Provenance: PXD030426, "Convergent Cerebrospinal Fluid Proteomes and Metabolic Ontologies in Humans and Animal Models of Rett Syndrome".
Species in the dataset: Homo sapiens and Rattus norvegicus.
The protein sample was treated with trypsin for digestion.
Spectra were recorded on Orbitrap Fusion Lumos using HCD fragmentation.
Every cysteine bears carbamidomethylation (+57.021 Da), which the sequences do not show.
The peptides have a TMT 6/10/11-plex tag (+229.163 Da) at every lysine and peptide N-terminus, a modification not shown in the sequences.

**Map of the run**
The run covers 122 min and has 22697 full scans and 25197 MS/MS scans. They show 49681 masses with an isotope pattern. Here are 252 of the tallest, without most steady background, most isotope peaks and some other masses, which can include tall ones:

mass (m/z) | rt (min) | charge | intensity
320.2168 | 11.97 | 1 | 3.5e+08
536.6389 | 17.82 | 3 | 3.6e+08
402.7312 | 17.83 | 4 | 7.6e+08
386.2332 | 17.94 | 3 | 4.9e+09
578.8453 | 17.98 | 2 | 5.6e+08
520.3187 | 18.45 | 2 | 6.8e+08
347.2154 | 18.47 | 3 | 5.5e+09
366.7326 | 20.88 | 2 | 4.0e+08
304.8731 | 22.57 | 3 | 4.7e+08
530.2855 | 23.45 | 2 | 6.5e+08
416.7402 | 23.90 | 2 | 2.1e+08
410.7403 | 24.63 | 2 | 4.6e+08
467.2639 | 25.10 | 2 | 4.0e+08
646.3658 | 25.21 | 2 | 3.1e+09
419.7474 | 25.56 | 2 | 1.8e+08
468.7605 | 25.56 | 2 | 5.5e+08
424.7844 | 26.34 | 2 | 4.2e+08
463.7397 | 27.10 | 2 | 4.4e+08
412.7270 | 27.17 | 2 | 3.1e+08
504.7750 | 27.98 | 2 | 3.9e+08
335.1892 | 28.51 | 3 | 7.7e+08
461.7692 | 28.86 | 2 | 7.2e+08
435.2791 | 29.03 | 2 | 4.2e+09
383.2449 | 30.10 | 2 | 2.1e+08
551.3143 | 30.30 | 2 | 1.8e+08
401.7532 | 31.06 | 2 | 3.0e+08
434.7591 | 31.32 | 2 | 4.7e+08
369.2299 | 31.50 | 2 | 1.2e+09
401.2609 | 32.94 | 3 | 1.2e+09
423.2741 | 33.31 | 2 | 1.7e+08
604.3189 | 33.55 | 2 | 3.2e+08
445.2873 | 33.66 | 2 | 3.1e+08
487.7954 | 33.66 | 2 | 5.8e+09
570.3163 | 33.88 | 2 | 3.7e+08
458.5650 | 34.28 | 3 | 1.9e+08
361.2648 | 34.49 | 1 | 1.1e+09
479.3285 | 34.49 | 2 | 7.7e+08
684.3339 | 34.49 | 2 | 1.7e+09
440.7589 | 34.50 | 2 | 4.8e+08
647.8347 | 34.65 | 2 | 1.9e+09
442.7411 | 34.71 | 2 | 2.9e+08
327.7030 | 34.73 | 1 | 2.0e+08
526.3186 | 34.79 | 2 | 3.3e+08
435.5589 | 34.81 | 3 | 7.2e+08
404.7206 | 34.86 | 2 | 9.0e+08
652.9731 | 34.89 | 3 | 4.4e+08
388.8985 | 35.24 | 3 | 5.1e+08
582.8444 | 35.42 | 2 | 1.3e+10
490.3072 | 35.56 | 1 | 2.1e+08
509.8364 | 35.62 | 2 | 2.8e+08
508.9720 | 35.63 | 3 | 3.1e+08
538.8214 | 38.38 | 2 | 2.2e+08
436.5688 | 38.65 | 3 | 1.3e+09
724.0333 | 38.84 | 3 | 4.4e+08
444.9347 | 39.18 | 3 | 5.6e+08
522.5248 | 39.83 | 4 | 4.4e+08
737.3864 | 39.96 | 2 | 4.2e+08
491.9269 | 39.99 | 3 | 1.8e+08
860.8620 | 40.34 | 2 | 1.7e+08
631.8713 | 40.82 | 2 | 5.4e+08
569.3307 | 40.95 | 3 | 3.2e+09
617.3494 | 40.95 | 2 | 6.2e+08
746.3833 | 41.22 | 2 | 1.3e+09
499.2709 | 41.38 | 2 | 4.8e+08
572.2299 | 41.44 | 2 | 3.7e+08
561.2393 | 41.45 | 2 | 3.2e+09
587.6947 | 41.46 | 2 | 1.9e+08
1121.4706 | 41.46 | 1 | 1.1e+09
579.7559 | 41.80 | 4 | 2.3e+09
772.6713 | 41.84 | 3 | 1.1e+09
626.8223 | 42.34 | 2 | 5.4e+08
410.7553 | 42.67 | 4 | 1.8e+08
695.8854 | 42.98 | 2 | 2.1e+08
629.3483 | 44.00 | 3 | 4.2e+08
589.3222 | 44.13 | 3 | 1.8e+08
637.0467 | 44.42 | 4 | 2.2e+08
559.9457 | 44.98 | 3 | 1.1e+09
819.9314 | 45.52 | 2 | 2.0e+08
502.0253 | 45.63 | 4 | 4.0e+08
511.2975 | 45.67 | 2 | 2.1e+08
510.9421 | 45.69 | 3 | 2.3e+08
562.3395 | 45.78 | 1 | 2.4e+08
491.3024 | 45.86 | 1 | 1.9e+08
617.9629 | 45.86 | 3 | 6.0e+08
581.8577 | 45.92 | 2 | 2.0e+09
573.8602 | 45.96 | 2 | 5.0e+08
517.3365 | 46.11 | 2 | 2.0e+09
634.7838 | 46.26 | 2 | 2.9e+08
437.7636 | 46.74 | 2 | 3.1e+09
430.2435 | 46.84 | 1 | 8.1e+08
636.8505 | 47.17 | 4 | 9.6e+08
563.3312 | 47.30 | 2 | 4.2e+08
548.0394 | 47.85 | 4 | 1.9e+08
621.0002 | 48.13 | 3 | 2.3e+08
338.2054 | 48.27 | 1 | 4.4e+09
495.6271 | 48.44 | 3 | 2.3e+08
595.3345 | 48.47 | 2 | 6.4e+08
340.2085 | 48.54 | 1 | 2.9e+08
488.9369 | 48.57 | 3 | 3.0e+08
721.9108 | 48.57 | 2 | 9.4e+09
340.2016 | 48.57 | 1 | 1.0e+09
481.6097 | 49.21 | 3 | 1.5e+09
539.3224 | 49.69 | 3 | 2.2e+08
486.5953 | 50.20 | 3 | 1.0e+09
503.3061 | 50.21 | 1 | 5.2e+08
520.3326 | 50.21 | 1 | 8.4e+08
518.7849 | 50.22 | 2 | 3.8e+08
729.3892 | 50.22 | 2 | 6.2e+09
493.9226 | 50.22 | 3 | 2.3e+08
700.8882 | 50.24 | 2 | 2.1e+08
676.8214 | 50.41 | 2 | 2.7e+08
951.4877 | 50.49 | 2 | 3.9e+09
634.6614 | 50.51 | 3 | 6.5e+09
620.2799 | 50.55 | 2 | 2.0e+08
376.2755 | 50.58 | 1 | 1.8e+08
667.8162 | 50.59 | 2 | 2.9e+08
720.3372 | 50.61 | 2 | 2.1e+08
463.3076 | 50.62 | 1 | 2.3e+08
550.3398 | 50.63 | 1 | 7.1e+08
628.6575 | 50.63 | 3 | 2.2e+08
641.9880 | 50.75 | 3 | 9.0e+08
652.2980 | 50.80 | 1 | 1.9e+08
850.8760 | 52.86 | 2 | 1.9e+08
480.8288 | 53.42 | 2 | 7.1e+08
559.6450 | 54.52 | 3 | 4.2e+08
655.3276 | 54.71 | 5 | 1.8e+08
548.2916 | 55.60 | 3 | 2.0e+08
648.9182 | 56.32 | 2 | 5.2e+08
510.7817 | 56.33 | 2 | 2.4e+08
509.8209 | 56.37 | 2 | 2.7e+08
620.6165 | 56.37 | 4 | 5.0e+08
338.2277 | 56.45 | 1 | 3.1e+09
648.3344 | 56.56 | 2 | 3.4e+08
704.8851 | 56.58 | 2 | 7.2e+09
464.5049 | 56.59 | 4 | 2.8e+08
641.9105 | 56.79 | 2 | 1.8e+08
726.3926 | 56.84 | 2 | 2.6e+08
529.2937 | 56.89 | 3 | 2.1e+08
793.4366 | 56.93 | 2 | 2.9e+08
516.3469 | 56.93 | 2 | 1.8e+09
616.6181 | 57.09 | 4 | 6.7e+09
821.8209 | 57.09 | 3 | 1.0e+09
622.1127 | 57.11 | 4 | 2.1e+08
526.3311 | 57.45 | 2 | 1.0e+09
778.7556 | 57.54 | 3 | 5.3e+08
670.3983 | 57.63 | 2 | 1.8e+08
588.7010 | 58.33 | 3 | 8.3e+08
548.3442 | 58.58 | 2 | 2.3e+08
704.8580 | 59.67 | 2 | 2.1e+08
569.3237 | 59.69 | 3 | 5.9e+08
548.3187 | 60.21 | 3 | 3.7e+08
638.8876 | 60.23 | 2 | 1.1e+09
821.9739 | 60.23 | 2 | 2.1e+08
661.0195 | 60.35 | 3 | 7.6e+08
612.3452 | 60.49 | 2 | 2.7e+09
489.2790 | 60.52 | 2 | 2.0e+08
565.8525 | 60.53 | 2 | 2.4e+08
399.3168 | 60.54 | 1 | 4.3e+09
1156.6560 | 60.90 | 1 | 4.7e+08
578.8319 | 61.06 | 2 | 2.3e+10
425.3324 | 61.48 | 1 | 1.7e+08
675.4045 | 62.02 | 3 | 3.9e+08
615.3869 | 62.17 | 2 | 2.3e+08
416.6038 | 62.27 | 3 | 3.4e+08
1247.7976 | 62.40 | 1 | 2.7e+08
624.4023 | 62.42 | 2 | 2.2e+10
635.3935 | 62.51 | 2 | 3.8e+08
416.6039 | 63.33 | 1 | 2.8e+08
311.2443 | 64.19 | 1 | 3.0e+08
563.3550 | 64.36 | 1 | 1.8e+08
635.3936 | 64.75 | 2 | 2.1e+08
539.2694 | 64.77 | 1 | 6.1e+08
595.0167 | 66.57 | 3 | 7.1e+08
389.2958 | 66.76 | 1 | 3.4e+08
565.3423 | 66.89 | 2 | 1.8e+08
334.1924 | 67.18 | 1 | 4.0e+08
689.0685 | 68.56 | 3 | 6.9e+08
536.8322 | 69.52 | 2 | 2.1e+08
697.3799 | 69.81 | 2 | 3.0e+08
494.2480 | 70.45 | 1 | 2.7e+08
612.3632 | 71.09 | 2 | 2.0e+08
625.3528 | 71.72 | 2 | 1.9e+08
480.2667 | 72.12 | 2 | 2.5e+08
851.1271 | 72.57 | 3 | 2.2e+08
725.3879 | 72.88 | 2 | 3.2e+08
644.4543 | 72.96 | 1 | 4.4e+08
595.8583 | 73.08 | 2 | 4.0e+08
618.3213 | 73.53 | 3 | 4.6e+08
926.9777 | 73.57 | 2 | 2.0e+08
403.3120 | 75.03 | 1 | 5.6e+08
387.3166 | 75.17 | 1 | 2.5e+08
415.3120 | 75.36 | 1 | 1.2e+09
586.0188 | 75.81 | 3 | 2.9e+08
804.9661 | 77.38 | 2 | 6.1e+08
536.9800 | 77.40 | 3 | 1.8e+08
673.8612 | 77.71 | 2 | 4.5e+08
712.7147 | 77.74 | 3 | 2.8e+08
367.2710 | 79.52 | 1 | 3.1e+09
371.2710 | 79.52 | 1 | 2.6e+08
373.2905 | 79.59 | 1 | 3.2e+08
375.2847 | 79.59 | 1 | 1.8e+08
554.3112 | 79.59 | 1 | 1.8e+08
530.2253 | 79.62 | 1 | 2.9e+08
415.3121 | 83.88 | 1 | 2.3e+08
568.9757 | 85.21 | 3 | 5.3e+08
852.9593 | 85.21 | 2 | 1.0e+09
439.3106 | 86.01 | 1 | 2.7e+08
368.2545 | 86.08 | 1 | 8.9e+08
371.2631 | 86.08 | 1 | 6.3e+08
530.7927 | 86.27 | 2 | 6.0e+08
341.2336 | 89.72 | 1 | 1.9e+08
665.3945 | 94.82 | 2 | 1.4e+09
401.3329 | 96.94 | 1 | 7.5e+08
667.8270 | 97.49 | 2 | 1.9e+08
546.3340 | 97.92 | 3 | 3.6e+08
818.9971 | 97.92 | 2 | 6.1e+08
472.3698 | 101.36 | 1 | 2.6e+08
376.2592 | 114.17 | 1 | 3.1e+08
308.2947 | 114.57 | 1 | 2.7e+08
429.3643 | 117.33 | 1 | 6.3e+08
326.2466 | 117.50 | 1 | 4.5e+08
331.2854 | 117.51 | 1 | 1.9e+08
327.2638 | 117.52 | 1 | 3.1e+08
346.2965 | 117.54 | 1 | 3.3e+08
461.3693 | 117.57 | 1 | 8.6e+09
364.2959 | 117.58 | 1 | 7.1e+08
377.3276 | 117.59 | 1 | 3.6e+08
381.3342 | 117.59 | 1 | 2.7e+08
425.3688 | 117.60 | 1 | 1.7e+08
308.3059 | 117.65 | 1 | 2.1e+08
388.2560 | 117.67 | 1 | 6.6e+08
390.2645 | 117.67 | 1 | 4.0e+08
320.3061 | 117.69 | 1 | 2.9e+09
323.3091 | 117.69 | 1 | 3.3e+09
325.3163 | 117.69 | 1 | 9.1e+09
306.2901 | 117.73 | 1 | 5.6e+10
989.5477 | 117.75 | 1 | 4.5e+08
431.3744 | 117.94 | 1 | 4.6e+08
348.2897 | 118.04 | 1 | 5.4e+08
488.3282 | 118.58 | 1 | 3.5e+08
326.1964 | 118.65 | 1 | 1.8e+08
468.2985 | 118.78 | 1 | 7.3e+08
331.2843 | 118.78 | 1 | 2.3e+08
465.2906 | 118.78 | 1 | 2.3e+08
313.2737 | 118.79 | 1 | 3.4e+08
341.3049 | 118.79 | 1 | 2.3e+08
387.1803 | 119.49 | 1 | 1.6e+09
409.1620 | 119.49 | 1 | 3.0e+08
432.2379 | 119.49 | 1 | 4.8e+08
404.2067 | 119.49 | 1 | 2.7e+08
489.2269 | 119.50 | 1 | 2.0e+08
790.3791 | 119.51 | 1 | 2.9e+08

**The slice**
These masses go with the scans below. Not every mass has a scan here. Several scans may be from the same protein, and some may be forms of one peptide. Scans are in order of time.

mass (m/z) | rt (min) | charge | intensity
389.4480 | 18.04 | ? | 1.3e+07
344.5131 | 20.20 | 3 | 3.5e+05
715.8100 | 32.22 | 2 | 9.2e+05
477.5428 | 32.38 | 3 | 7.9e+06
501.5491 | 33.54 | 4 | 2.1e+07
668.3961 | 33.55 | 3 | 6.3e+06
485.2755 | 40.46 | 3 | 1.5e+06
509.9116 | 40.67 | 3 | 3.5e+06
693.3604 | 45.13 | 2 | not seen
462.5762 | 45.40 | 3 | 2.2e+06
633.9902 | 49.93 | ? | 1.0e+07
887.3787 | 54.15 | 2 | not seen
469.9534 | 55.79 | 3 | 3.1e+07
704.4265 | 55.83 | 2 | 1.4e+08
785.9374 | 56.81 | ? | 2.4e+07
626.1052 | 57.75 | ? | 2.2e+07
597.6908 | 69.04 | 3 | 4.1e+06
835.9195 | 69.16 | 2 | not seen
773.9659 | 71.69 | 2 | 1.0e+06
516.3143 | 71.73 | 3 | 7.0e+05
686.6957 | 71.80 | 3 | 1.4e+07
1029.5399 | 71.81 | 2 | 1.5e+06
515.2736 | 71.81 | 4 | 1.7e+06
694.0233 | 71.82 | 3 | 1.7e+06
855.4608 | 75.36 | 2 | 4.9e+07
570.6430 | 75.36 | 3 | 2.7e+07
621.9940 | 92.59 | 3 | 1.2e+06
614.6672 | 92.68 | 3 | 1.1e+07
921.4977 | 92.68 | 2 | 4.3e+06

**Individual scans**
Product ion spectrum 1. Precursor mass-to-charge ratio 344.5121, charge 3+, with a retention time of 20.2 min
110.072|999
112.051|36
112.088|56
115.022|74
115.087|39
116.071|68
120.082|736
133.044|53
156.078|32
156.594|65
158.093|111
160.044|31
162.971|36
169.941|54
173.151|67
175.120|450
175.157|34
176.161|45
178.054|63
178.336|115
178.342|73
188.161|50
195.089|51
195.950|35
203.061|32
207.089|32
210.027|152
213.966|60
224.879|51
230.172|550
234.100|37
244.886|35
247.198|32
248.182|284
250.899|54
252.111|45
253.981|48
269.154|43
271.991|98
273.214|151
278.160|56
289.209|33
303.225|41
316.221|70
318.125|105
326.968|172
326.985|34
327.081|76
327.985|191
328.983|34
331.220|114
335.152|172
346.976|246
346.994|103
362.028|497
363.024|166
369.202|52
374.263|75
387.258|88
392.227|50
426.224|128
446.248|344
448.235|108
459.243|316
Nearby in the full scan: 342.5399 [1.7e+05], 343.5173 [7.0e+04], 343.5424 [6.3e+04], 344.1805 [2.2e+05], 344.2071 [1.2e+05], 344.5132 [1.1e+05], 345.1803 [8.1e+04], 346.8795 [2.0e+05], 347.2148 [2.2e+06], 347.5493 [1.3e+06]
Best match: NDFGGHR
Est. probability: 0.95
From: Semaphorin-3A (SEMA3A, Q14563, Homo sapiens)
Assignments: Imm-H = 110.072 | Imm-R-NH3 = 112.088 | Imm-F = 120.082 | y2^2 = 156.594 | y1-NH3 = 158.093 | y1 = 175.120 | tag ion = 230.172 | int. GGH = 252.111 | a1 = 316.221 | y3 = 369.202 | y4 = 426.224 | b2 = 459.243

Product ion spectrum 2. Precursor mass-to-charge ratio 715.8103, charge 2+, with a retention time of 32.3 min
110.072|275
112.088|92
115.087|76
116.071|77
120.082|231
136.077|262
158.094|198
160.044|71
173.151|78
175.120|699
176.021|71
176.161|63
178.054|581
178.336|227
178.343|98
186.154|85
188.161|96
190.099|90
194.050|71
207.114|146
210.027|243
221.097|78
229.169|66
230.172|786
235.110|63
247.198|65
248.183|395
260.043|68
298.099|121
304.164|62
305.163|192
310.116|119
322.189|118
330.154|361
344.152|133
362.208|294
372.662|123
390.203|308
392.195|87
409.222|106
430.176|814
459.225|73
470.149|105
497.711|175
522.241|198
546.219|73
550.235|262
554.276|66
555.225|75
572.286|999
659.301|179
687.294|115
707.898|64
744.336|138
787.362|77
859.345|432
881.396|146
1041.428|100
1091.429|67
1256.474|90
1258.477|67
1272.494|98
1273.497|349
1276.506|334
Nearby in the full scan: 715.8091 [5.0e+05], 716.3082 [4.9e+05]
Best match: CCHGDYSFR
Est. probability: 0.99
From: Complement C1q tumor necrosis factor-related protein 3 (C1QTNF3, Q9BXJ4, Homo sapiens)
Assignments: Imm-H = 110.072 | Imm-R-NH3 = 112.088 | Imm-F = 120.082 | Imm-Y = 136.077 | y1-NH3 = 158.094 | y1 = 175.120 | int. SF-CO = 207.114 | tag ion = 230.172 | int. SF = 235.110 | int. CH = 298.099 | y2-NH3 = 305.163 | int. HGD = 310.116 | y2 = 322.189 | a1 = 362.208 | b4^2 = 372.662 | b1 = 390.203 | y3-NH3 = 392.195 | y3 = 409.222 | b5^2 = 430.176 | int. CHGD = 470.149 | a2 = 522.241 | b7-H2O^2 = 546.219 | b2 = 550.235 | y4-H2O = 554.276 | b7^2 = 555.225 | y4 = 572.286 | a3 = 659.301 | b3 = 687.294 | y6 = 744.336 | b5 = 859.345 | y7 = 881.396 | y8 = 1041.428 | b7-H2O = 1091.429

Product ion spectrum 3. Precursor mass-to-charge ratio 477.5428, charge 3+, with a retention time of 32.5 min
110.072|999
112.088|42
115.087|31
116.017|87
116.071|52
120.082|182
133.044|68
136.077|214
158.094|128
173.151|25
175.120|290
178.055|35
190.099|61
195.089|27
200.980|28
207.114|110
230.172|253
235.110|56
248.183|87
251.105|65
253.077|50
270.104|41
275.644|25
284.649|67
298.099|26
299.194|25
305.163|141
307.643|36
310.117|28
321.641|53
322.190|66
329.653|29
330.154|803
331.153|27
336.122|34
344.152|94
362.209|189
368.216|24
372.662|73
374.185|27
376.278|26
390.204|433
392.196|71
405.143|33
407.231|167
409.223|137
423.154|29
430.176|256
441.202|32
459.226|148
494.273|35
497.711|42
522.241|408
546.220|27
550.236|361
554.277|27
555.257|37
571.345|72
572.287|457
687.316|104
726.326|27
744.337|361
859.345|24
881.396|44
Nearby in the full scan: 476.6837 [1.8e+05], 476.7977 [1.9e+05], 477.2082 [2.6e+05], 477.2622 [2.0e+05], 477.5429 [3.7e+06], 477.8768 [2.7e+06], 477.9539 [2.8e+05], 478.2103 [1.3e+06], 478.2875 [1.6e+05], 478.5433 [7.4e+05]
The same neutral mass as scan 2, at another charge and at about the same time. Recurring here: that scan's b5, b5^2, y1, y2, y3, y4, y6 and y7.
Best match: CCHGDYSFR
Est. probability: 0.99
From: Complement C1q tumor necrosis factor-related protein 3 (C1QTNF3, Q9BXJ4, Homo sapiens)
Assignments: Imm-H = 110.072 | Imm-R-NH3 = 112.088 | Imm-F = 120.082 | Imm-C(cam) = 133.044 | Imm-Y = 136.077 | y1-NH3 = 158.094 | y1 = 175.120 | int. HG = 195.089 | int. SF-CO = 207.114 | tag ion = 230.172 | int. SF = 235.110 | int. YS = 251.105 | int. CH-CO = 270.104 | int. CH = 298.099 | y2-NH3 = 305.163 | int. HGD = 310.117 | y2 = 322.190 | int. GDY = 336.122 | b3^2 = 344.152 | a1 = 362.209 | b4^2 = 372.662 | b1 = 390.204 | y3-NH3 = 392.196 | y3 = 409.223 | int. GDYS = 423.154 | b5^2 = 430.176 | y7^2 = 441.202 | a2 = 522.241 | b7-H2O^2 = 546.220 | b2 = 550.236 | y4-H2O = 554.277 | y4-NH3 = 555.257 | y4 = 572.287 | y5 = 687.316 | y6-H2O = 726.326 | y6 = 744.337 | b5 = 859.345 | y7 = 881.396

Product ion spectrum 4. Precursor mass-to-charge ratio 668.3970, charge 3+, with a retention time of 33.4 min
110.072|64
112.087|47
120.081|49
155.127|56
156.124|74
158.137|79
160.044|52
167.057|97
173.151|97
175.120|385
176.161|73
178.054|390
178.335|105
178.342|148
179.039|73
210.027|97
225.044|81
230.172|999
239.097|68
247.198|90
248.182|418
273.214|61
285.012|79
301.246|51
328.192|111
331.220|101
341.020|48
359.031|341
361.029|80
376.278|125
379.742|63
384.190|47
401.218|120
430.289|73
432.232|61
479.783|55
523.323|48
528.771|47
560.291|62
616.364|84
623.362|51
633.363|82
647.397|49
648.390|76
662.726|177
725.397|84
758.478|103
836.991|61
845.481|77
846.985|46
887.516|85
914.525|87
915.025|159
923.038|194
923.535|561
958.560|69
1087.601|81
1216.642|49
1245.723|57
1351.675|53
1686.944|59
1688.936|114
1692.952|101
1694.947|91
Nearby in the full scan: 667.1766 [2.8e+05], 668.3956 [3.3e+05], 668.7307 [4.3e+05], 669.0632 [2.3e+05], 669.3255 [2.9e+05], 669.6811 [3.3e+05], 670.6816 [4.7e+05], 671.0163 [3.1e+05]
Best match: TVKEEAEKPER
Est. probability: 0.99
From: Glucosidase 2 subunit beta (PRKCSH, P14314, Homo sapiens)
Assignments: Imm-R-NH3 = 112.087 | y1 = 175.120 | tag ion = 230.172 | b1 = 331.220 | y4^2 = 379.742 | y3-NH3 = 384.190 | y3 = 401.218 | b2 = 430.289 | y6^2 = 479.783 | b5^2 = 523.323 | b7^2 = 623.362 | parent-NH3^3 = 662.726 | y4 = 758.478 | y10^2 = 836.991 | y5 = 887.516 | y6 = 958.560 | y7 = 1087.601 | y8 = 1216.642 | b7 = 1245.723

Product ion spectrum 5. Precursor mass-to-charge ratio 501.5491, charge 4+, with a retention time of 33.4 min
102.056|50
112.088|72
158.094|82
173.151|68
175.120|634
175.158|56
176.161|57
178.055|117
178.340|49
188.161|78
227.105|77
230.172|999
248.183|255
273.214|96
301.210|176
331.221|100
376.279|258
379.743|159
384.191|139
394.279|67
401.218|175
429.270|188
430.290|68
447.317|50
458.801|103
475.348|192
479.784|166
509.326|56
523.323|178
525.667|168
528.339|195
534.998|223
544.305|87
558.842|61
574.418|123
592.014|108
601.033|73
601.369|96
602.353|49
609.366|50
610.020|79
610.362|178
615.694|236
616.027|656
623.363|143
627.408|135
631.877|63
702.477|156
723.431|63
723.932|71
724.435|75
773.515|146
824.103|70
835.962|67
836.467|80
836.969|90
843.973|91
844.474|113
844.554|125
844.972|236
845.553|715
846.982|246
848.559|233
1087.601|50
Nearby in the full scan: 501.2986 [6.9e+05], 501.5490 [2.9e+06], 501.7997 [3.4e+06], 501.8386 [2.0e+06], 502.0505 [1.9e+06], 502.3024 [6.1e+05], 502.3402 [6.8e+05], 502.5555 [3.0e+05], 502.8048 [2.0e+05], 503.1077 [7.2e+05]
The same neutral mass as scan 4, in a different charge state and at about the same time. Shared peaks include that scan's b2, b5^2, b7^2, y1, y3, y4^2, y6^2 and y7.
Best match: TVKEEAEKPER
Est. probability: 0.99
From: Glucosidase 2 subunit beta (PRKCSH, P14314, Homo sapiens)
Assignments: Imm-E = 102.056 | Imm-R-NH3 = 112.088 | y1-NH3 = 158.094 | y1 = 175.120 | tag ion = 230.172 | b1 = 331.221 | y4^2 = 379.743 | y3-NH3 = 384.191 | b3^2 = 394.279 | y3 = 401.218 | b2 = 430.290 | b4^2 = 458.801 | y6^2 = 479.784 | b5^2 = 523.323 | b8^3 = 534.998 | y7^2 = 544.305 | b6^2 = 558.842 | b10^3 = 610.362 | b7^2 = 623.363 | y7 = 1087.601

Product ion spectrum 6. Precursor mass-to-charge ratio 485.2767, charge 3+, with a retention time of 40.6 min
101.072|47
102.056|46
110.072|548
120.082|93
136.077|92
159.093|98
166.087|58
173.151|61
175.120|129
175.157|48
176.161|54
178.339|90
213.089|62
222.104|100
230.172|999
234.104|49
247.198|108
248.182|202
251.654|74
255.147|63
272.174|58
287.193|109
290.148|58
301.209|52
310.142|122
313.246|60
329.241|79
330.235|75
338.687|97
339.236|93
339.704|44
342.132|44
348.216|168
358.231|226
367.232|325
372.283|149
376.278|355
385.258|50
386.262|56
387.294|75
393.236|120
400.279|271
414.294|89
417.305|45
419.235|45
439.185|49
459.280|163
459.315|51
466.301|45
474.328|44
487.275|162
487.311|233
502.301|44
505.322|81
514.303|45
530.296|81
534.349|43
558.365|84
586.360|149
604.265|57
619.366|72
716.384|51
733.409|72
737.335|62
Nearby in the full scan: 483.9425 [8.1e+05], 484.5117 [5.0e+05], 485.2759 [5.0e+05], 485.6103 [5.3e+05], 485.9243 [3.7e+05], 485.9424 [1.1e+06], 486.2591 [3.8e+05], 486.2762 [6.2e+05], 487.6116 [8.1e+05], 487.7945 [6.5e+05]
Best match: YHQGSGPILPR
Est. probability: 0.95
From: Kallikrein-10 (KLK10, O43240, Homo sapiens)
Assignments: Imm-Q = 101.072 | Imm-H = 110.072 | Imm-Y = 136.077 | y1 = 175.120 | tag ion = 230.172 | y2-NH3 = 255.147 | y2 = 272.174 | y3 = 385.258 | b1 = 393.236 | a2 = 502.301 | b2 = 530.296

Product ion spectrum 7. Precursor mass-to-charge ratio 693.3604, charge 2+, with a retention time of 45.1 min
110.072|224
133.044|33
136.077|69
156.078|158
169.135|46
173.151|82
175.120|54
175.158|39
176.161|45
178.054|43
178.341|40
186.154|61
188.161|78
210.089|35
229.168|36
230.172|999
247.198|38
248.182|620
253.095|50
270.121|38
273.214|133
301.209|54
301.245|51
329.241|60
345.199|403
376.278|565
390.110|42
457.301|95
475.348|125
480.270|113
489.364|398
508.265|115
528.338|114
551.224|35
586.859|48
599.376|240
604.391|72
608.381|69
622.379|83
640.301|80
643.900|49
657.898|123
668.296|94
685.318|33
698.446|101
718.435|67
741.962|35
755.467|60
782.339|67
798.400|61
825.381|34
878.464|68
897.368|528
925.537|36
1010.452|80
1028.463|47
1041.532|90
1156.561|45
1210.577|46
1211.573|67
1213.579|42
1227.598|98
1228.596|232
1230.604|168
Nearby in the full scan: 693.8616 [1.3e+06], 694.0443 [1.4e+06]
Best match: DYCNDLK
Est. probability: 0.99
From: Voltage-dependent calcium channel subunit alpha-2/delta-1 (CACNA2D1, P54289, Homo sapiens)
Assignments: Imm-C(cam) = 133.044 | Imm-Y = 136.077 | tag ion = 230.172 | b1 = 345.199 | y1 = 376.278 | int. CND = 390.110 | a2 = 480.270 | y2 = 489.364 | b2 = 508.265 | y3 = 604.391 | a3 = 640.301 | b3 = 668.296 | y4 = 718.435 | b4 = 782.339 | y5 = 878.464 | b5 = 897.368 | b6 = 1010.452 | y6 = 1041.532

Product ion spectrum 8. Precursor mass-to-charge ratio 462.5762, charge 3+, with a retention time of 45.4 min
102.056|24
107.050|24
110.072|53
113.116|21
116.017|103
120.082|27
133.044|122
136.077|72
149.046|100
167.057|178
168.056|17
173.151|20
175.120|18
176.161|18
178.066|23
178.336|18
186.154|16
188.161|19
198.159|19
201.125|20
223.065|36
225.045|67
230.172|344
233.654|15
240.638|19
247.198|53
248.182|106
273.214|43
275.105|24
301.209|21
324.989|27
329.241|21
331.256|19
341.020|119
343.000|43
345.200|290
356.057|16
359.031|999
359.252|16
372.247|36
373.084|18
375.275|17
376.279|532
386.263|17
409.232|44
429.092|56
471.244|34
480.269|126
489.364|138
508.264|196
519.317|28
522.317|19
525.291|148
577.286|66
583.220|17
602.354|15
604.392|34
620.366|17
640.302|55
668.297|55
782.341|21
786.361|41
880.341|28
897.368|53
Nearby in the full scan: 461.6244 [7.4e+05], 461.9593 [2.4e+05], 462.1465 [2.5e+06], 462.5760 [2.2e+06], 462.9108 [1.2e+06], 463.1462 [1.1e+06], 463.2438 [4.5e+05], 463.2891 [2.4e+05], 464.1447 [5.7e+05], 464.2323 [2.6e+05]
The same neutral mass as scan 7, in a different charge state and at about the same time. The peaks in common include scan 7's b1, b2, b3, b4, b5, y1, y2 and y3.
Best match: DYCNDLK
Est. probability: 0.99
From: Voltage-dependent calcium channel subunit alpha-2/delta-1 (CACNA2D1, P54289, Homo sapiens)
Assignments: Imm-C(cam) = 133.044 | Imm-Y = 136.077 | tag ion = 230.172 | b1 = 345.200 | y1-NH3 = 359.252 | y1 = 376.279 | a2 = 480.269 | y2 = 489.364 | b2 = 508.264 | y3 = 604.392 | a3 = 640.302 | b3 = 668.297 | b4 = 782.341 | b5-NH3 = 880.341 | b5 = 897.368

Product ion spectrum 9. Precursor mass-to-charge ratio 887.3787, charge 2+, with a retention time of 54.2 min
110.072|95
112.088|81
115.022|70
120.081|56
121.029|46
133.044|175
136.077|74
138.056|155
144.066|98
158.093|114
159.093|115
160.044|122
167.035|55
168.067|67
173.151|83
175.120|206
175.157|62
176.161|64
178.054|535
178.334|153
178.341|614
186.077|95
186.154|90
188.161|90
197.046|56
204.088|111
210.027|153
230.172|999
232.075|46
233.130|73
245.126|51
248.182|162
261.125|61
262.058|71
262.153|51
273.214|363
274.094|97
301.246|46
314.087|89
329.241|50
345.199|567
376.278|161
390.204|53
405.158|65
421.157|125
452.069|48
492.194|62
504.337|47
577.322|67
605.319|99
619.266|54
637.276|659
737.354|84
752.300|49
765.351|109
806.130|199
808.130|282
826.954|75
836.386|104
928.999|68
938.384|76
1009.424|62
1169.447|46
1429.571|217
Best match: DPYCAWDGSACSR
Est. probability: 0.99
From: Semaphorin-3A (SEMA3A, Q14563, Homo sapiens)
Assignments: Imm-R-NH3 = 112.088 | Imm-C(cam) = 133.044 | Imm-Y = 136.077 | y1-NH3 = 158.093 | Imm-W = 159.093 | y1 = 175.120 | tag ion = 230.172 | y2-NH3 = 245.126 | y2 = 262.153 | b1 = 345.199 | y3-NH3 = 405.158 | int. PYC = 421.157 | int. PYCA = 492.194 | a3 = 577.322 | b3 = 605.319 | y6-H2O = 619.266 | y6 = 637.276 | a4 = 737.354 | y7 = 752.300 | b4 = 765.351 | b5 = 836.386 | y8 = 938.384 | y9 = 1009.424 | y10 = 1169.447 | y12 = 1429.571

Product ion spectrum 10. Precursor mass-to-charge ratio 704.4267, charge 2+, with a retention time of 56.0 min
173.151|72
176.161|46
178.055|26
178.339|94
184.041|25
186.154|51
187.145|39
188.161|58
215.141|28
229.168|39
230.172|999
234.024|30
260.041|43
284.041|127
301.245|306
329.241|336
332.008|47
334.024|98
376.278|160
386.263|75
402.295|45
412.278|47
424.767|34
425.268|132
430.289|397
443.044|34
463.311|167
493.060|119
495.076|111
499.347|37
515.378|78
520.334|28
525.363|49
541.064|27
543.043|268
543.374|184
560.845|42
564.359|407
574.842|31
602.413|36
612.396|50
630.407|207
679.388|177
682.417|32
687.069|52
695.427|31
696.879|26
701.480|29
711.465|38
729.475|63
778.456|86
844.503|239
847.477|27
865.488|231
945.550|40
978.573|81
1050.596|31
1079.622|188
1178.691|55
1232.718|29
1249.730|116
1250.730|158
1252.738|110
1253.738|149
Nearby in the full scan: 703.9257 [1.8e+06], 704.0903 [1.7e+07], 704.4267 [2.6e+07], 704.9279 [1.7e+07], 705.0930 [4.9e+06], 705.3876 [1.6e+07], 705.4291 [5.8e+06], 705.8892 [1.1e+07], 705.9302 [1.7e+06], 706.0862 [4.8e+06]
Best match: VTISVDTSK
Est. probability: 0.99
From: Immunoglobulin heavy variable 4-34 (IGHV4-34, P06331, Homo sapiens) (or a close relative)
Assignments: int. TI-CO = 187.145 | int. TI = 215.141 | tag ion = 230.172 | a1 = 301.245 | b1 = 329.241 | y1 = 376.278 | a2 = 402.295 | b2-H2O = 412.278 | b2 = 430.289 | y2 = 463.311 | a3 = 515.378 | b3-H2O = 525.363 | b3 = 543.374 | y3 = 564.359 | a4 = 602.413 | b4-H2O = 612.396 | b4 = 630.407 | y4 = 679.388 | parent-H2O^2 = 695.427 | a5 = 701.480 | b5-H2O = 711.465 | b5 = 729.475 | y5 = 778.456 | b6 = 844.503 | y6-H2O = 847.477 | y6 = 865.488 | b7 = 945.550 | y7 = 978.573 | y8 = 1079.622

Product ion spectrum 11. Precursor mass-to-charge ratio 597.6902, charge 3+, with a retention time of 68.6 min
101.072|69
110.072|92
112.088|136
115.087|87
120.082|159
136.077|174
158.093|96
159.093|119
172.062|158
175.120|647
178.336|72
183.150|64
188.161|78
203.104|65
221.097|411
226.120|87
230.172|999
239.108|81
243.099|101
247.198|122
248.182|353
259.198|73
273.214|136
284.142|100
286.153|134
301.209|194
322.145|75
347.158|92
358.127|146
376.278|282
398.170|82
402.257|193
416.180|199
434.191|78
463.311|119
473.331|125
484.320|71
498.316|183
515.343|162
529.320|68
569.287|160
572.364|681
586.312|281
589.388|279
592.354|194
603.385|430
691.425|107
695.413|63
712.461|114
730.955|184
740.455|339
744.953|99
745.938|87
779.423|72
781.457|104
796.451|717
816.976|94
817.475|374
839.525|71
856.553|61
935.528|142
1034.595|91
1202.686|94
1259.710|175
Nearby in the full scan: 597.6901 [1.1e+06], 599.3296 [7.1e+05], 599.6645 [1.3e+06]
Best match: ATLGPAVRPLPWQR
Est. probability: 0.99
From: Complement factor D (CFD, P00746, Homo sapiens)
Assignments: Imm-Q = 101.072 | Imm-R-NH3 = 112.088 | y1-NH3 = 158.093 | Imm-W = 159.093 | y1 = 175.120 | int. GPA = 226.120 | tag ion = 230.172 | a1 = 273.214 | int. PW = 284.142 | y2-NH3 = 286.153 | b1 = 301.209 | b2 = 402.257 | b8^2 = 498.316 | b3 = 515.343 | y4-NH3 = 569.287 | b4 = 572.364 | y4 = 586.312 | b10^2 = 603.385 | y12^2 = 695.413 | a6 = 712.461 | b6 = 740.455 | b12^2 = 744.953 | y13^2 = 745.938 | y6-NH3 = 779.423 | y6 = 796.451 | b7 = 839.525 | y7-NH3 = 935.528 | y8-NH3 = 1034.595 | y10-NH3 = 1202.686 | y11-NH3 = 1259.710

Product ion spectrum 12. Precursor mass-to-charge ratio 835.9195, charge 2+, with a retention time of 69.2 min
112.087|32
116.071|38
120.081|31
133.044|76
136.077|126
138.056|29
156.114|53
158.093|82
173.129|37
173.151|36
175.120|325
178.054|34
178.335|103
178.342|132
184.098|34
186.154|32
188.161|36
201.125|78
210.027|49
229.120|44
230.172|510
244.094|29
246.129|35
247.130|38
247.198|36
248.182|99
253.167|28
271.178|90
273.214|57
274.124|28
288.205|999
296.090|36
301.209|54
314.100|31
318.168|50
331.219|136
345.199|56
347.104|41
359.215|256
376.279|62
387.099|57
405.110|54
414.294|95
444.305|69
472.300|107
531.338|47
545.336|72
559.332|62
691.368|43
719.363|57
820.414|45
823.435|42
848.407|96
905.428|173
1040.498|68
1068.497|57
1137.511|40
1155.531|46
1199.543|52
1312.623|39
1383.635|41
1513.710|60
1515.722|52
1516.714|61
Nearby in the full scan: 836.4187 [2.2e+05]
Best match: ELSCEGYSIDLR
Est. probability: 0.99
From: Adhesion G protein-coupled receptor L2 (ADGRL2, O95490, Homo sapiens)
Assignments: Imm-R-NH3 = 112.087 | Imm-C(cam) = 133.044 | Imm-Y = 136.077 | y1-NH3 = 158.093 | int. LS-CO = 173.129 | y1 = 175.120 | int. LS = 201.125 | int. ID = 229.120 | tag ion = 230.172 | y2-NH3 = 271.178 | y2 = 288.205 | a1 = 331.219 | int. CEG = 347.104 | b1 = 359.215 | a2 = 444.305 | b2 = 472.300 | a3 = 531.338 | b3 = 559.332 | a4 = 691.368 | b4 = 719.363 | a5 = 820.414 | y7 = 823.435 | b5 = 848.407 | b6 = 905.428 | a7 = 1040.498 | b7 = 1068.497 | b8-H2O = 1137.511 | b8 = 1155.531 | y10 = 1199.543 | y11 = 1312.623 | b10 = 1383.635

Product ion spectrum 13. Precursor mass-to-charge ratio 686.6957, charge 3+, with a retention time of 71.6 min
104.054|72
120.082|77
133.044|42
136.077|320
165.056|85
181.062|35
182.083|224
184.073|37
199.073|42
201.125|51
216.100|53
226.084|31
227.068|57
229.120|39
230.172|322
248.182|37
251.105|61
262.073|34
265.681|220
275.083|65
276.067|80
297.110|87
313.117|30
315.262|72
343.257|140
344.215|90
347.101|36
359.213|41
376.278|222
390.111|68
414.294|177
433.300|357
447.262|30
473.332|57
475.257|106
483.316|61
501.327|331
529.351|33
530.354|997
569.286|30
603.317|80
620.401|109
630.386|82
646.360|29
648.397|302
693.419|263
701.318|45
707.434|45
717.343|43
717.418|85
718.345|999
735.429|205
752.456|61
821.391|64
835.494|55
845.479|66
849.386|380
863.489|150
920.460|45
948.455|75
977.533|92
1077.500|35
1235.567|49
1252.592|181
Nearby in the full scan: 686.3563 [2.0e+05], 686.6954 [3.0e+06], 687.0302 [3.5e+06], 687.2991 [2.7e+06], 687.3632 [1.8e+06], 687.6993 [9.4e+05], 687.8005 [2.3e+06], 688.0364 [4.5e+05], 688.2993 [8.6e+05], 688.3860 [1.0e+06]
Best match: IASFSQNCDIYPGK
Est. probability: 0.99
From: Kininogen-1 (KNG1, P01042, Homo sapiens)
Assignments: Imm-F = 120.082 | Imm-C(cam) = 133.044 | Imm-Y = 136.077 | int. DI-CO = 201.125 | int. SQ = 216.100 | int. DI = 229.120 | tag ion = 230.172 | y3^2 = 265.681 | int. NC = 275.083 | int. CD = 276.067 | a1 = 315.262 | b1 = 343.257 | y1 = 376.278 | int. NCD = 390.111 | b2 = 414.294 | y2 = 433.300 | a3 = 473.332 | b3-H2O = 483.316 | b3 = 501.327 | y3 = 530.354 | a4 = 620.401 | b4-H2O = 630.386 | b4 = 648.397 | y4 = 693.419 | a5 = 707.434 | b5-H2O = 717.418 | b5 = 735.429 | a6 = 835.494 | b6-H2O = 845.479 | b6 = 863.489 | b7 = 977.533 | b9-NH3 = 1235.567 | b9 = 1252.592

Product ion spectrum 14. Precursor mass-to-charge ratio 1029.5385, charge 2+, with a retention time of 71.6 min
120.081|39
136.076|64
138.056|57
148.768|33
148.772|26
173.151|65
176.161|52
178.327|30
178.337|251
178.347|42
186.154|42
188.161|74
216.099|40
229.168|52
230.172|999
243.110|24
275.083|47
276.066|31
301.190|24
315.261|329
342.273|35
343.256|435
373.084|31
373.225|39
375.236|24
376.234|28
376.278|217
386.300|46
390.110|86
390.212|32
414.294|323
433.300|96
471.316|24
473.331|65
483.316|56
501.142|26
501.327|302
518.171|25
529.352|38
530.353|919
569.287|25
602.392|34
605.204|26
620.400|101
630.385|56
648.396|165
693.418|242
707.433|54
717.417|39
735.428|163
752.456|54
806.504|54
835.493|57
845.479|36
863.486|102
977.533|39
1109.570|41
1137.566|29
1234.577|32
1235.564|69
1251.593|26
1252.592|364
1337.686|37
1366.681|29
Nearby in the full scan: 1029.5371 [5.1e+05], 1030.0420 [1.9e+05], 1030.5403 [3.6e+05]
Same neutral mass as scan 13, at another charge and at about the same time. Shared peaks include scan 13's b5, b6, b7, b9, y1, y2, y3 and y4.
Best match: IASFSQNCDIYPGK
Est. probability: 0.99
From: Kininogen-1 (KNG1, P01042, Homo sapiens)
Assignments: Imm-F = 120.081 | Imm-Y = 136.076 | int. SQ = 216.099 | tag ion = 230.172 | int. QN = 243.110 | int. NC = 275.083 | int. CD = 276.066 | a1 = 315.261 | b1 = 343.256 | y1 = 376.278 | a2 = 386.300 | int. NCD = 390.110 | b2 = 414.294 | y2 = 433.300 | a3 = 473.331 | b3-H2O = 483.316 | b3 = 501.327 | int. QNCD = 518.171 | y3 = 530.353 | a4 = 620.400 | b4-H2O = 630.385 | b4 = 648.396 | y4 = 693.418 | a5 = 707.433 | b5-H2O = 717.417 | b5 = 735.428 | y5 = 806.504 | a6 = 835.493 | b6-H2O = 845.479 | b6 = 863.486 | b7 = 977.533 | a8 = 1109.570 | b8 = 1137.566 | b9-H2O = 1234.577 | b9-NH3 = 1235.564 | b9 = 1252.592

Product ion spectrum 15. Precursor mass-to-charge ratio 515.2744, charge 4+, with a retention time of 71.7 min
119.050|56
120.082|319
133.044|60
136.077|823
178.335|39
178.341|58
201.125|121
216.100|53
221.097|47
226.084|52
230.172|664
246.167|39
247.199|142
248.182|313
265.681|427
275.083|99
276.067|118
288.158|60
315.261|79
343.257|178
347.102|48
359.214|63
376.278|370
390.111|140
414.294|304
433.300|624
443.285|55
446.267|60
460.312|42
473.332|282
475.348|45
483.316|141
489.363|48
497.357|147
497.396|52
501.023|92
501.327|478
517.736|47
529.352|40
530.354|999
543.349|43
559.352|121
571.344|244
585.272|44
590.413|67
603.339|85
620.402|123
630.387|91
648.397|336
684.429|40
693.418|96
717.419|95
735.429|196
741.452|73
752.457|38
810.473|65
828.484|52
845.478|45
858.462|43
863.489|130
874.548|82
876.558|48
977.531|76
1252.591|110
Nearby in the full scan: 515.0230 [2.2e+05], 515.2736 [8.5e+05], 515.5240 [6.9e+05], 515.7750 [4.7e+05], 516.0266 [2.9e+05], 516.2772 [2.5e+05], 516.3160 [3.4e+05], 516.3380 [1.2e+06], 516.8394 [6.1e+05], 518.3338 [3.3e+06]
The same neutral mass as scan 13, in a different charge state and at about the same time. Recurring here: that scan's b6, b7, b9, y1, y2, y3, y3^2 and y4.
Best match: IASFSQNCDIYPGK
Est. probability: 0.99
From: Kininogen-1 (KNG1, P01042, Homo sapiens)
Assignments: Imm-F = 120.082 | Imm-C(cam) = 133.044 | Imm-Y = 136.077 | int. SQ = 216.100 | tag ion = 230.172 | y3^2 = 265.681 | int. NC = 275.083 | int. CD = 276.067 | a1 = 315.261 | b1 = 343.257 | y1 = 376.278 | int. NCD = 390.111 | b2 = 414.294 | y2 = 433.300 | a3 = 473.332 | b3-H2O = 483.316 | b3 = 501.327 | y3 = 530.354 | a4 = 620.402 | b4-H2O = 630.387 | b4 = 648.397 | y4 = 693.418 | b5-H2O = 717.419 | b5 = 735.429 | b6-H2O = 845.478 | b6 = 863.489 | b7 = 977.531 | b9 = 1252.591

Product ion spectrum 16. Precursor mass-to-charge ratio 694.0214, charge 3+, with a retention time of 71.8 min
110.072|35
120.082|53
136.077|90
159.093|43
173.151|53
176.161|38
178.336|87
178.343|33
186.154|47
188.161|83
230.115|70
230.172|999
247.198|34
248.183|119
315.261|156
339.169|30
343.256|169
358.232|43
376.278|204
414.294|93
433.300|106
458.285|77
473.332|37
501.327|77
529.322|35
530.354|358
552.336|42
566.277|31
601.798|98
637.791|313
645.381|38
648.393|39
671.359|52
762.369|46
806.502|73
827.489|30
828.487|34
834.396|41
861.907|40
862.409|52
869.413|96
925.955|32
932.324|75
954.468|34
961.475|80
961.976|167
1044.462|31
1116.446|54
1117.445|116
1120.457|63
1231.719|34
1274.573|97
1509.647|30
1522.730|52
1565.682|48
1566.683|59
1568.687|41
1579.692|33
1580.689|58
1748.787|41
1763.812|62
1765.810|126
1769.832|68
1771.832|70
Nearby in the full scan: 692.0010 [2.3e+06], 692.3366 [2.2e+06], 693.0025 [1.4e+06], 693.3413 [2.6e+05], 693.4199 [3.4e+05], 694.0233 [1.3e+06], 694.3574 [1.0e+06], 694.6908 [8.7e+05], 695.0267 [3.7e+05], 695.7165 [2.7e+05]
Relative to scan 15, this peptide measures about 21.97 Da heavier. Shared peaks include scan 15's b1, b2, b3, b4, y1, y2 and y3. Moved by the same mass: that scan's b9 to 1274.573.
Best match: IASFSQNCDIYPGK with a sodium ion in place of a proton (+21.982 Da) (unlocalised)
Est. probability: 0.90
From: Kininogen-1 (KNG1, P01042, Homo sapiens)
Assignments: Imm-F = 120.082 | Imm-Y = 136.077 | tag ion = 230.172 | a1 = 315.261 | b1 = 343.256 | y1 = 376.278 | b2 = 414.294 | y2 = 433.300 | a3 = 473.332 | b3 = 501.327 | y3 = 530.354 | b4 = 648.393 | y5 = 806.502 | y13^2 = 869.413 | b9 = 1274.573

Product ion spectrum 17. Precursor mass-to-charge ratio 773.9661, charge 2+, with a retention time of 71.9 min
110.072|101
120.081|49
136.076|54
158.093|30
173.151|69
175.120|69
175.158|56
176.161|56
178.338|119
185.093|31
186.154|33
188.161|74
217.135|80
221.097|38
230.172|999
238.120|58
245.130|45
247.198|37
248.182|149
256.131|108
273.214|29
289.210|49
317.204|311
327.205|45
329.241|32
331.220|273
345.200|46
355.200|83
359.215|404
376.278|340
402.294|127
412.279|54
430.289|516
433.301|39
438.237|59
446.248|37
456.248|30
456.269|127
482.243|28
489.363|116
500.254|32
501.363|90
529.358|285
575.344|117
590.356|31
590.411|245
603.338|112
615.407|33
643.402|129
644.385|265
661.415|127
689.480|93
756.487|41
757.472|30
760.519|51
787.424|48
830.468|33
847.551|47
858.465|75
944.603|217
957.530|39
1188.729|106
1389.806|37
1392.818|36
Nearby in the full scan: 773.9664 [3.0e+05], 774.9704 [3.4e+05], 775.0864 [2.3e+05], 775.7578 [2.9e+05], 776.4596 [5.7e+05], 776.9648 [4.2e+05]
Best match: EPFPSAVTIK
Est. probability: 0.99
From: Voltage-dependent calcium channel subunit alpha-2/delta-1 (CACNA2D1, P54289, Homo sapiens)
Assignments: Imm-F = 120.081 | tag ion = 230.172 | int. PSA-H2O = 238.120 | int. PSA = 256.131 | a1 = 331.220 | int. PSAV = 355.200 | b1 = 359.215 | y1 = 376.278 | int. PSAVT = 456.248 | b2 = 456.269 | y2 = 489.363 | int. PFPSA = 500.254 | a3 = 575.344 | y3 = 590.411 | b3 = 603.338 | y4 = 689.480 | y5 = 760.519 | b5 = 787.424 | a6 = 830.468 | y6 = 847.551 | b6 = 858.465 | y7 = 944.603 | b7 = 957.530 | y9 = 1188.729

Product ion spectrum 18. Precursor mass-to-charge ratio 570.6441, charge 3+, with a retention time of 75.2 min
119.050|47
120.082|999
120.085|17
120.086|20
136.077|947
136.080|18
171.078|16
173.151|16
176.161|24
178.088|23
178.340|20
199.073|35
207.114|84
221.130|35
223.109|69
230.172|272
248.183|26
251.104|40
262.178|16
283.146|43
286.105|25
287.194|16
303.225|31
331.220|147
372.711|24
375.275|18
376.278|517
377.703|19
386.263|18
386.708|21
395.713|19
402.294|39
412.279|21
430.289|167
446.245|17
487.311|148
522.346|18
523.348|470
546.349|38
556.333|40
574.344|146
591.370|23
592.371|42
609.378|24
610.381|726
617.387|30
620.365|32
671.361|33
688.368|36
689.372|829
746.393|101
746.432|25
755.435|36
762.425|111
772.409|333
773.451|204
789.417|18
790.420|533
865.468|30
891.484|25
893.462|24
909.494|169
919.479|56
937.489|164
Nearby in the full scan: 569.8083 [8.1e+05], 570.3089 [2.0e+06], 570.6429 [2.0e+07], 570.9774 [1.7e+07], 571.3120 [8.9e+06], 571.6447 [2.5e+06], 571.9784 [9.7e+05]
Best match: TVGSDTFYSFK
Est. probability: 0.99
From: Kininogen-1 (KNG1, P01042, Homo sapiens)
Assignments: Imm-F = 120.082 | Imm-Y = 136.077 | int. YS-CO = 223.109 | tag ion = 230.172 | int. YS = 251.104 | y2^2 = 262.178 | a1 = 303.225 | b1 = 331.220 | y1 = 376.278 | a2 = 402.294 | b2-H2O = 412.279 | b2 = 430.289 | b3 = 487.311 | y2 = 523.348 | a4 = 546.349 | b4-H2O = 556.333 | b4 = 574.344 | y3-H2O = 592.371 | y3 = 610.381 | b5-H2O = 671.361 | b5 = 689.372 | y4-H2O = 755.435 | a6 = 762.425 | b6-H2O = 772.409 | y4 = 773.451 | b6 = 790.420 | a7 = 909.494 | b7-H2O = 919.479 | b7 = 937.489

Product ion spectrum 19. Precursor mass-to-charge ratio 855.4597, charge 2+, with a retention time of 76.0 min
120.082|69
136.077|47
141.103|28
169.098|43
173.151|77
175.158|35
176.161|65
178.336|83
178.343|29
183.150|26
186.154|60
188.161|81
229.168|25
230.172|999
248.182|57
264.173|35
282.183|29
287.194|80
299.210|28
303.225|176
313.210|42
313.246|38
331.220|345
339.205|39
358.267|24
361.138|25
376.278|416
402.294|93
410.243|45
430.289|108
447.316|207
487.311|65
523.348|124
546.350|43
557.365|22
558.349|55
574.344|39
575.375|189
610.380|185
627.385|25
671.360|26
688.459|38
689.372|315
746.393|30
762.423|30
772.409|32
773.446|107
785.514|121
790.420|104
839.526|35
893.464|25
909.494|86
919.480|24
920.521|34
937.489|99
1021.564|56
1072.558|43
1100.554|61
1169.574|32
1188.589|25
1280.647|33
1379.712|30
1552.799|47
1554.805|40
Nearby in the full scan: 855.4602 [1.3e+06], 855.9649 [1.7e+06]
Same neutral mass as scan 18, in a different charge state. Shared peaks include that scan's b4, b5, b6, b7, y1, y2, y3 and y4.
Best match: TVGSDTFYSFK
Est. probability: 0.99
From: Kininogen-1 (KNG1, P01042, Homo sapiens)
Assignments: Imm-F = 120.082 | Imm-Y = 136.077 | tag ion = 230.172 | a1 = 303.225 | b1 = 331.220 | y1-H2O = 358.267 | int. GSDT = 361.138 | y1 = 376.278 | a2 = 402.294 | b2 = 430.289 | b3 = 487.311 | y2 = 523.348 | a4 = 546.350 | b4 = 574.344 | y3 = 610.380 | b5-H2O = 671.360 | b5 = 689.372 | a6 = 762.423 | b6-H2O = 772.409 | y4 = 773.446 | b6 = 790.420 | a7 = 909.494 | b7-H2O = 919.480 | y5 = 920.521 | b7 = 937.489 | y6 = 1021.564 | a8 = 1072.558 | b8 = 1100.554 | b9-H2O = 1169.574 | y9 = 1280.647 | y10 = 1379.712

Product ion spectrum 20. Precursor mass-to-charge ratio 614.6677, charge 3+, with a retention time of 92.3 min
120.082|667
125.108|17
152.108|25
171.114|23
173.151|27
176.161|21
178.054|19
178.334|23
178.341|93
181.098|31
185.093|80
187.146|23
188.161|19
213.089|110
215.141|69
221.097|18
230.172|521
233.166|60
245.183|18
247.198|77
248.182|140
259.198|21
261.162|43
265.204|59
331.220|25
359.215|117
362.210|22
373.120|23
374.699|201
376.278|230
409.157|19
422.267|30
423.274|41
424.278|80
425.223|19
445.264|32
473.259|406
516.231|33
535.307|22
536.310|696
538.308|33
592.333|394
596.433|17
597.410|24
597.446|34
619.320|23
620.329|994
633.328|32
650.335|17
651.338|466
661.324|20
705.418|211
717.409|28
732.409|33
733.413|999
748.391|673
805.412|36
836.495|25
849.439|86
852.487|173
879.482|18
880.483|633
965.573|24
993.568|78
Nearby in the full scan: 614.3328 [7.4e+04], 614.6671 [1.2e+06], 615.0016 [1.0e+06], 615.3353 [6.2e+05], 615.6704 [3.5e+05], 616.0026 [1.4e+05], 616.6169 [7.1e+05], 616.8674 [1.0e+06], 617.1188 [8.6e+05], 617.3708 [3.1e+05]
Best match: ENFLFLTPDCK
Est. probability: 0.99
From: Kininogen-1 (KNG1, P01042, Homo sapiens)
Assignments: Imm-F = 120.082 | int. PD-CO = 185.093 | int. LT-CO = 187.146 | int. PD = 213.089 | int. LT = 215.141 | tag ion = 230.172 | int. FL-CO = 233.166 | int. FL = 261.162 | a1 = 331.220 | b1 = 359.215 | int. FLT = 362.210 | int. PDC = 373.120 | y4^2 = 374.699 | y1 = 376.278 | y5^2 = 425.223 | a2 = 445.264 | b2 = 473.259 | y2 = 536.310 | a3 = 592.333 | b3 = 620.329 | y3-H2O = 633.328 | y3 = 651.338 | a4 = 705.418 | b4 = 733.413 | y4 = 748.391 | y5 = 849.439 | a5 = 852.487 | b5 = 880.483 | a6 = 965.573 | b6 = 993.568

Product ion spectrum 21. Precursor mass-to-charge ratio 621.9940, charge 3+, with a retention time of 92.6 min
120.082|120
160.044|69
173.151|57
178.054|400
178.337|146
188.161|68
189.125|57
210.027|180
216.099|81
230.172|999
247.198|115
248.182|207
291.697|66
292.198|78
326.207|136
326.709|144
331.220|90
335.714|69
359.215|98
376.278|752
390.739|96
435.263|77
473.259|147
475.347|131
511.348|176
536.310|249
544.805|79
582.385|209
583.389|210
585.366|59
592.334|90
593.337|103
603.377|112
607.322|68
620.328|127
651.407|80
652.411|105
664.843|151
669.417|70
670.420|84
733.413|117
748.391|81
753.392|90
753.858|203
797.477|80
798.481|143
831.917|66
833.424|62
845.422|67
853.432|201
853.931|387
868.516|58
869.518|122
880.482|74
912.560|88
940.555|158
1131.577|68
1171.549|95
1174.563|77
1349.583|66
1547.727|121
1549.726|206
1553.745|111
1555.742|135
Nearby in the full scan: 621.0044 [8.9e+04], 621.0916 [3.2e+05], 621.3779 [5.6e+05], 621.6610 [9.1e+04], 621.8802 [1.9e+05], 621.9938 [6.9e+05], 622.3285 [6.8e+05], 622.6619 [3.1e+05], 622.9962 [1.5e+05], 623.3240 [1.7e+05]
Compared with scan 20, this peptide measures about 21.98 Da heavier. Recurring here: that scan's b1, b2, b3, b4, b5, y1 and y2.
Best match: ENFLFLTPDCK with a sodium ion in place of a proton (+21.982 Da) (unlocalised)
Est. probability: 0.90
From: Kininogen-1 (KNG1, P01042, Homo sapiens)
Assignments: Imm-F = 120.082 | tag ion = 230.172 | a1 = 331.220 | b1 = 359.215 | y1 = 376.278 | b2 = 473.259 | y2 = 536.310 | a3 = 592.334 | b3 = 620.328 | b4 = 733.413 | y10^2 = 753.392 | b5 = 880.482 | y7 = 1131.577

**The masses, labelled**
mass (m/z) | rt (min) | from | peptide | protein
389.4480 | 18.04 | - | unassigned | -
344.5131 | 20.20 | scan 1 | NDFGGHR | SEMA3A
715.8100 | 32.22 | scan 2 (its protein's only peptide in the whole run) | CCHGDYSFR | C1QTNF3 (rests on one peptide)
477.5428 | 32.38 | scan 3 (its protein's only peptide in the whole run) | CCHGDYSFR | C1QTNF3 (rests on one peptide)
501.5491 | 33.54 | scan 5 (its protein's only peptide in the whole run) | TVKEEAEKPER | PRKCSH (rests on one peptide)
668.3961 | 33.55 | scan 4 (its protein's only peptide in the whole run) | TVKEEAEKPER | PRKCSH (rests on one peptide)
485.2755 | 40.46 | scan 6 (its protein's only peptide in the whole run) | YHQGSGPILPR | KLK10 (rests on one peptide)
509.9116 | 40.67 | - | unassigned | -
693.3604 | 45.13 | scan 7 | DYCNDLK | CACNA2D1
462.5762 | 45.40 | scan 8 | DYCNDLK | CACNA2D1
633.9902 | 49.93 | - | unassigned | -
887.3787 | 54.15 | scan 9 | DPYCAWDGSACSR | SEMA3A
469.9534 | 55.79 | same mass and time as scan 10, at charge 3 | VTISVDTSK | IGHV4-34 (or a close relative)
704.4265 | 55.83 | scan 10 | VTISVDTSK | IGHV4-34 (or a close relative)
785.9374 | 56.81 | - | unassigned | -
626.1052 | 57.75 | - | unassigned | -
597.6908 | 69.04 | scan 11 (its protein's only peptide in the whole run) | ATLGPAVRPLPWQR | CFD (rests on one peptide)
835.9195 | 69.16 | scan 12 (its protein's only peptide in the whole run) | ELSCEGYSIDLR | ADGRL2 (rests on one peptide)
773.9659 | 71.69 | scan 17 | EPFPSAVTIK | CACNA2D1
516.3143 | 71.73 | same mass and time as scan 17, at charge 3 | EPFPSAVTIK | CACNA2D1
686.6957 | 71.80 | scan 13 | IASFSQNCDIYPGK | KNG1
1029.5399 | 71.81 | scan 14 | IASFSQNCDIYPGK | KNG1
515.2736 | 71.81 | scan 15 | IASFSQNCDIYPGK | KNG1
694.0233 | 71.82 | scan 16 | IASFSQNCDIYPGK, carrying a sodium ion in place of a proton (+21.982 Da) at an undetermined site | KNG1
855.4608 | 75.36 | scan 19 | TVGSDTFYSFK | KNG1
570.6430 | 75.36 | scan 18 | TVGSDTFYSFK | KNG1
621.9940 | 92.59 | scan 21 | ENFLFLTPDCK with a sodium ion in place of a proton (+21.982 Da) (unlocalised) | KNG1
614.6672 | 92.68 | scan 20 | ENFLFLTPDCK | KNG1
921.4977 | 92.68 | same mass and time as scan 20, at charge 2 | ENFLFLTPDCK | KNG1

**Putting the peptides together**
- Scans 1 and 9: 2 peptides of Semaphorin-3A (SEMA3A, Q14563, Homo sapiens). These scans cover residues 271-277 and 532-544 of its 771 residues.
- Scans 7, 8 and 17: 2 peptides of Voltage-dependent calcium channel subunit alpha-2/delta-1 (CACNA2D1, P54289, Homo sapiens). These scans cover residues 25-34 and 665-671 of its 1103 residues.
- Scans 13, 14, 15, 16, 18, 19, 20 and 21: 3 peptides of Kininogen-1 (KNG1, P01042, Homo sapiens). These scans cover residues 65-75, 209-219 and 241-254 of its 644 residues.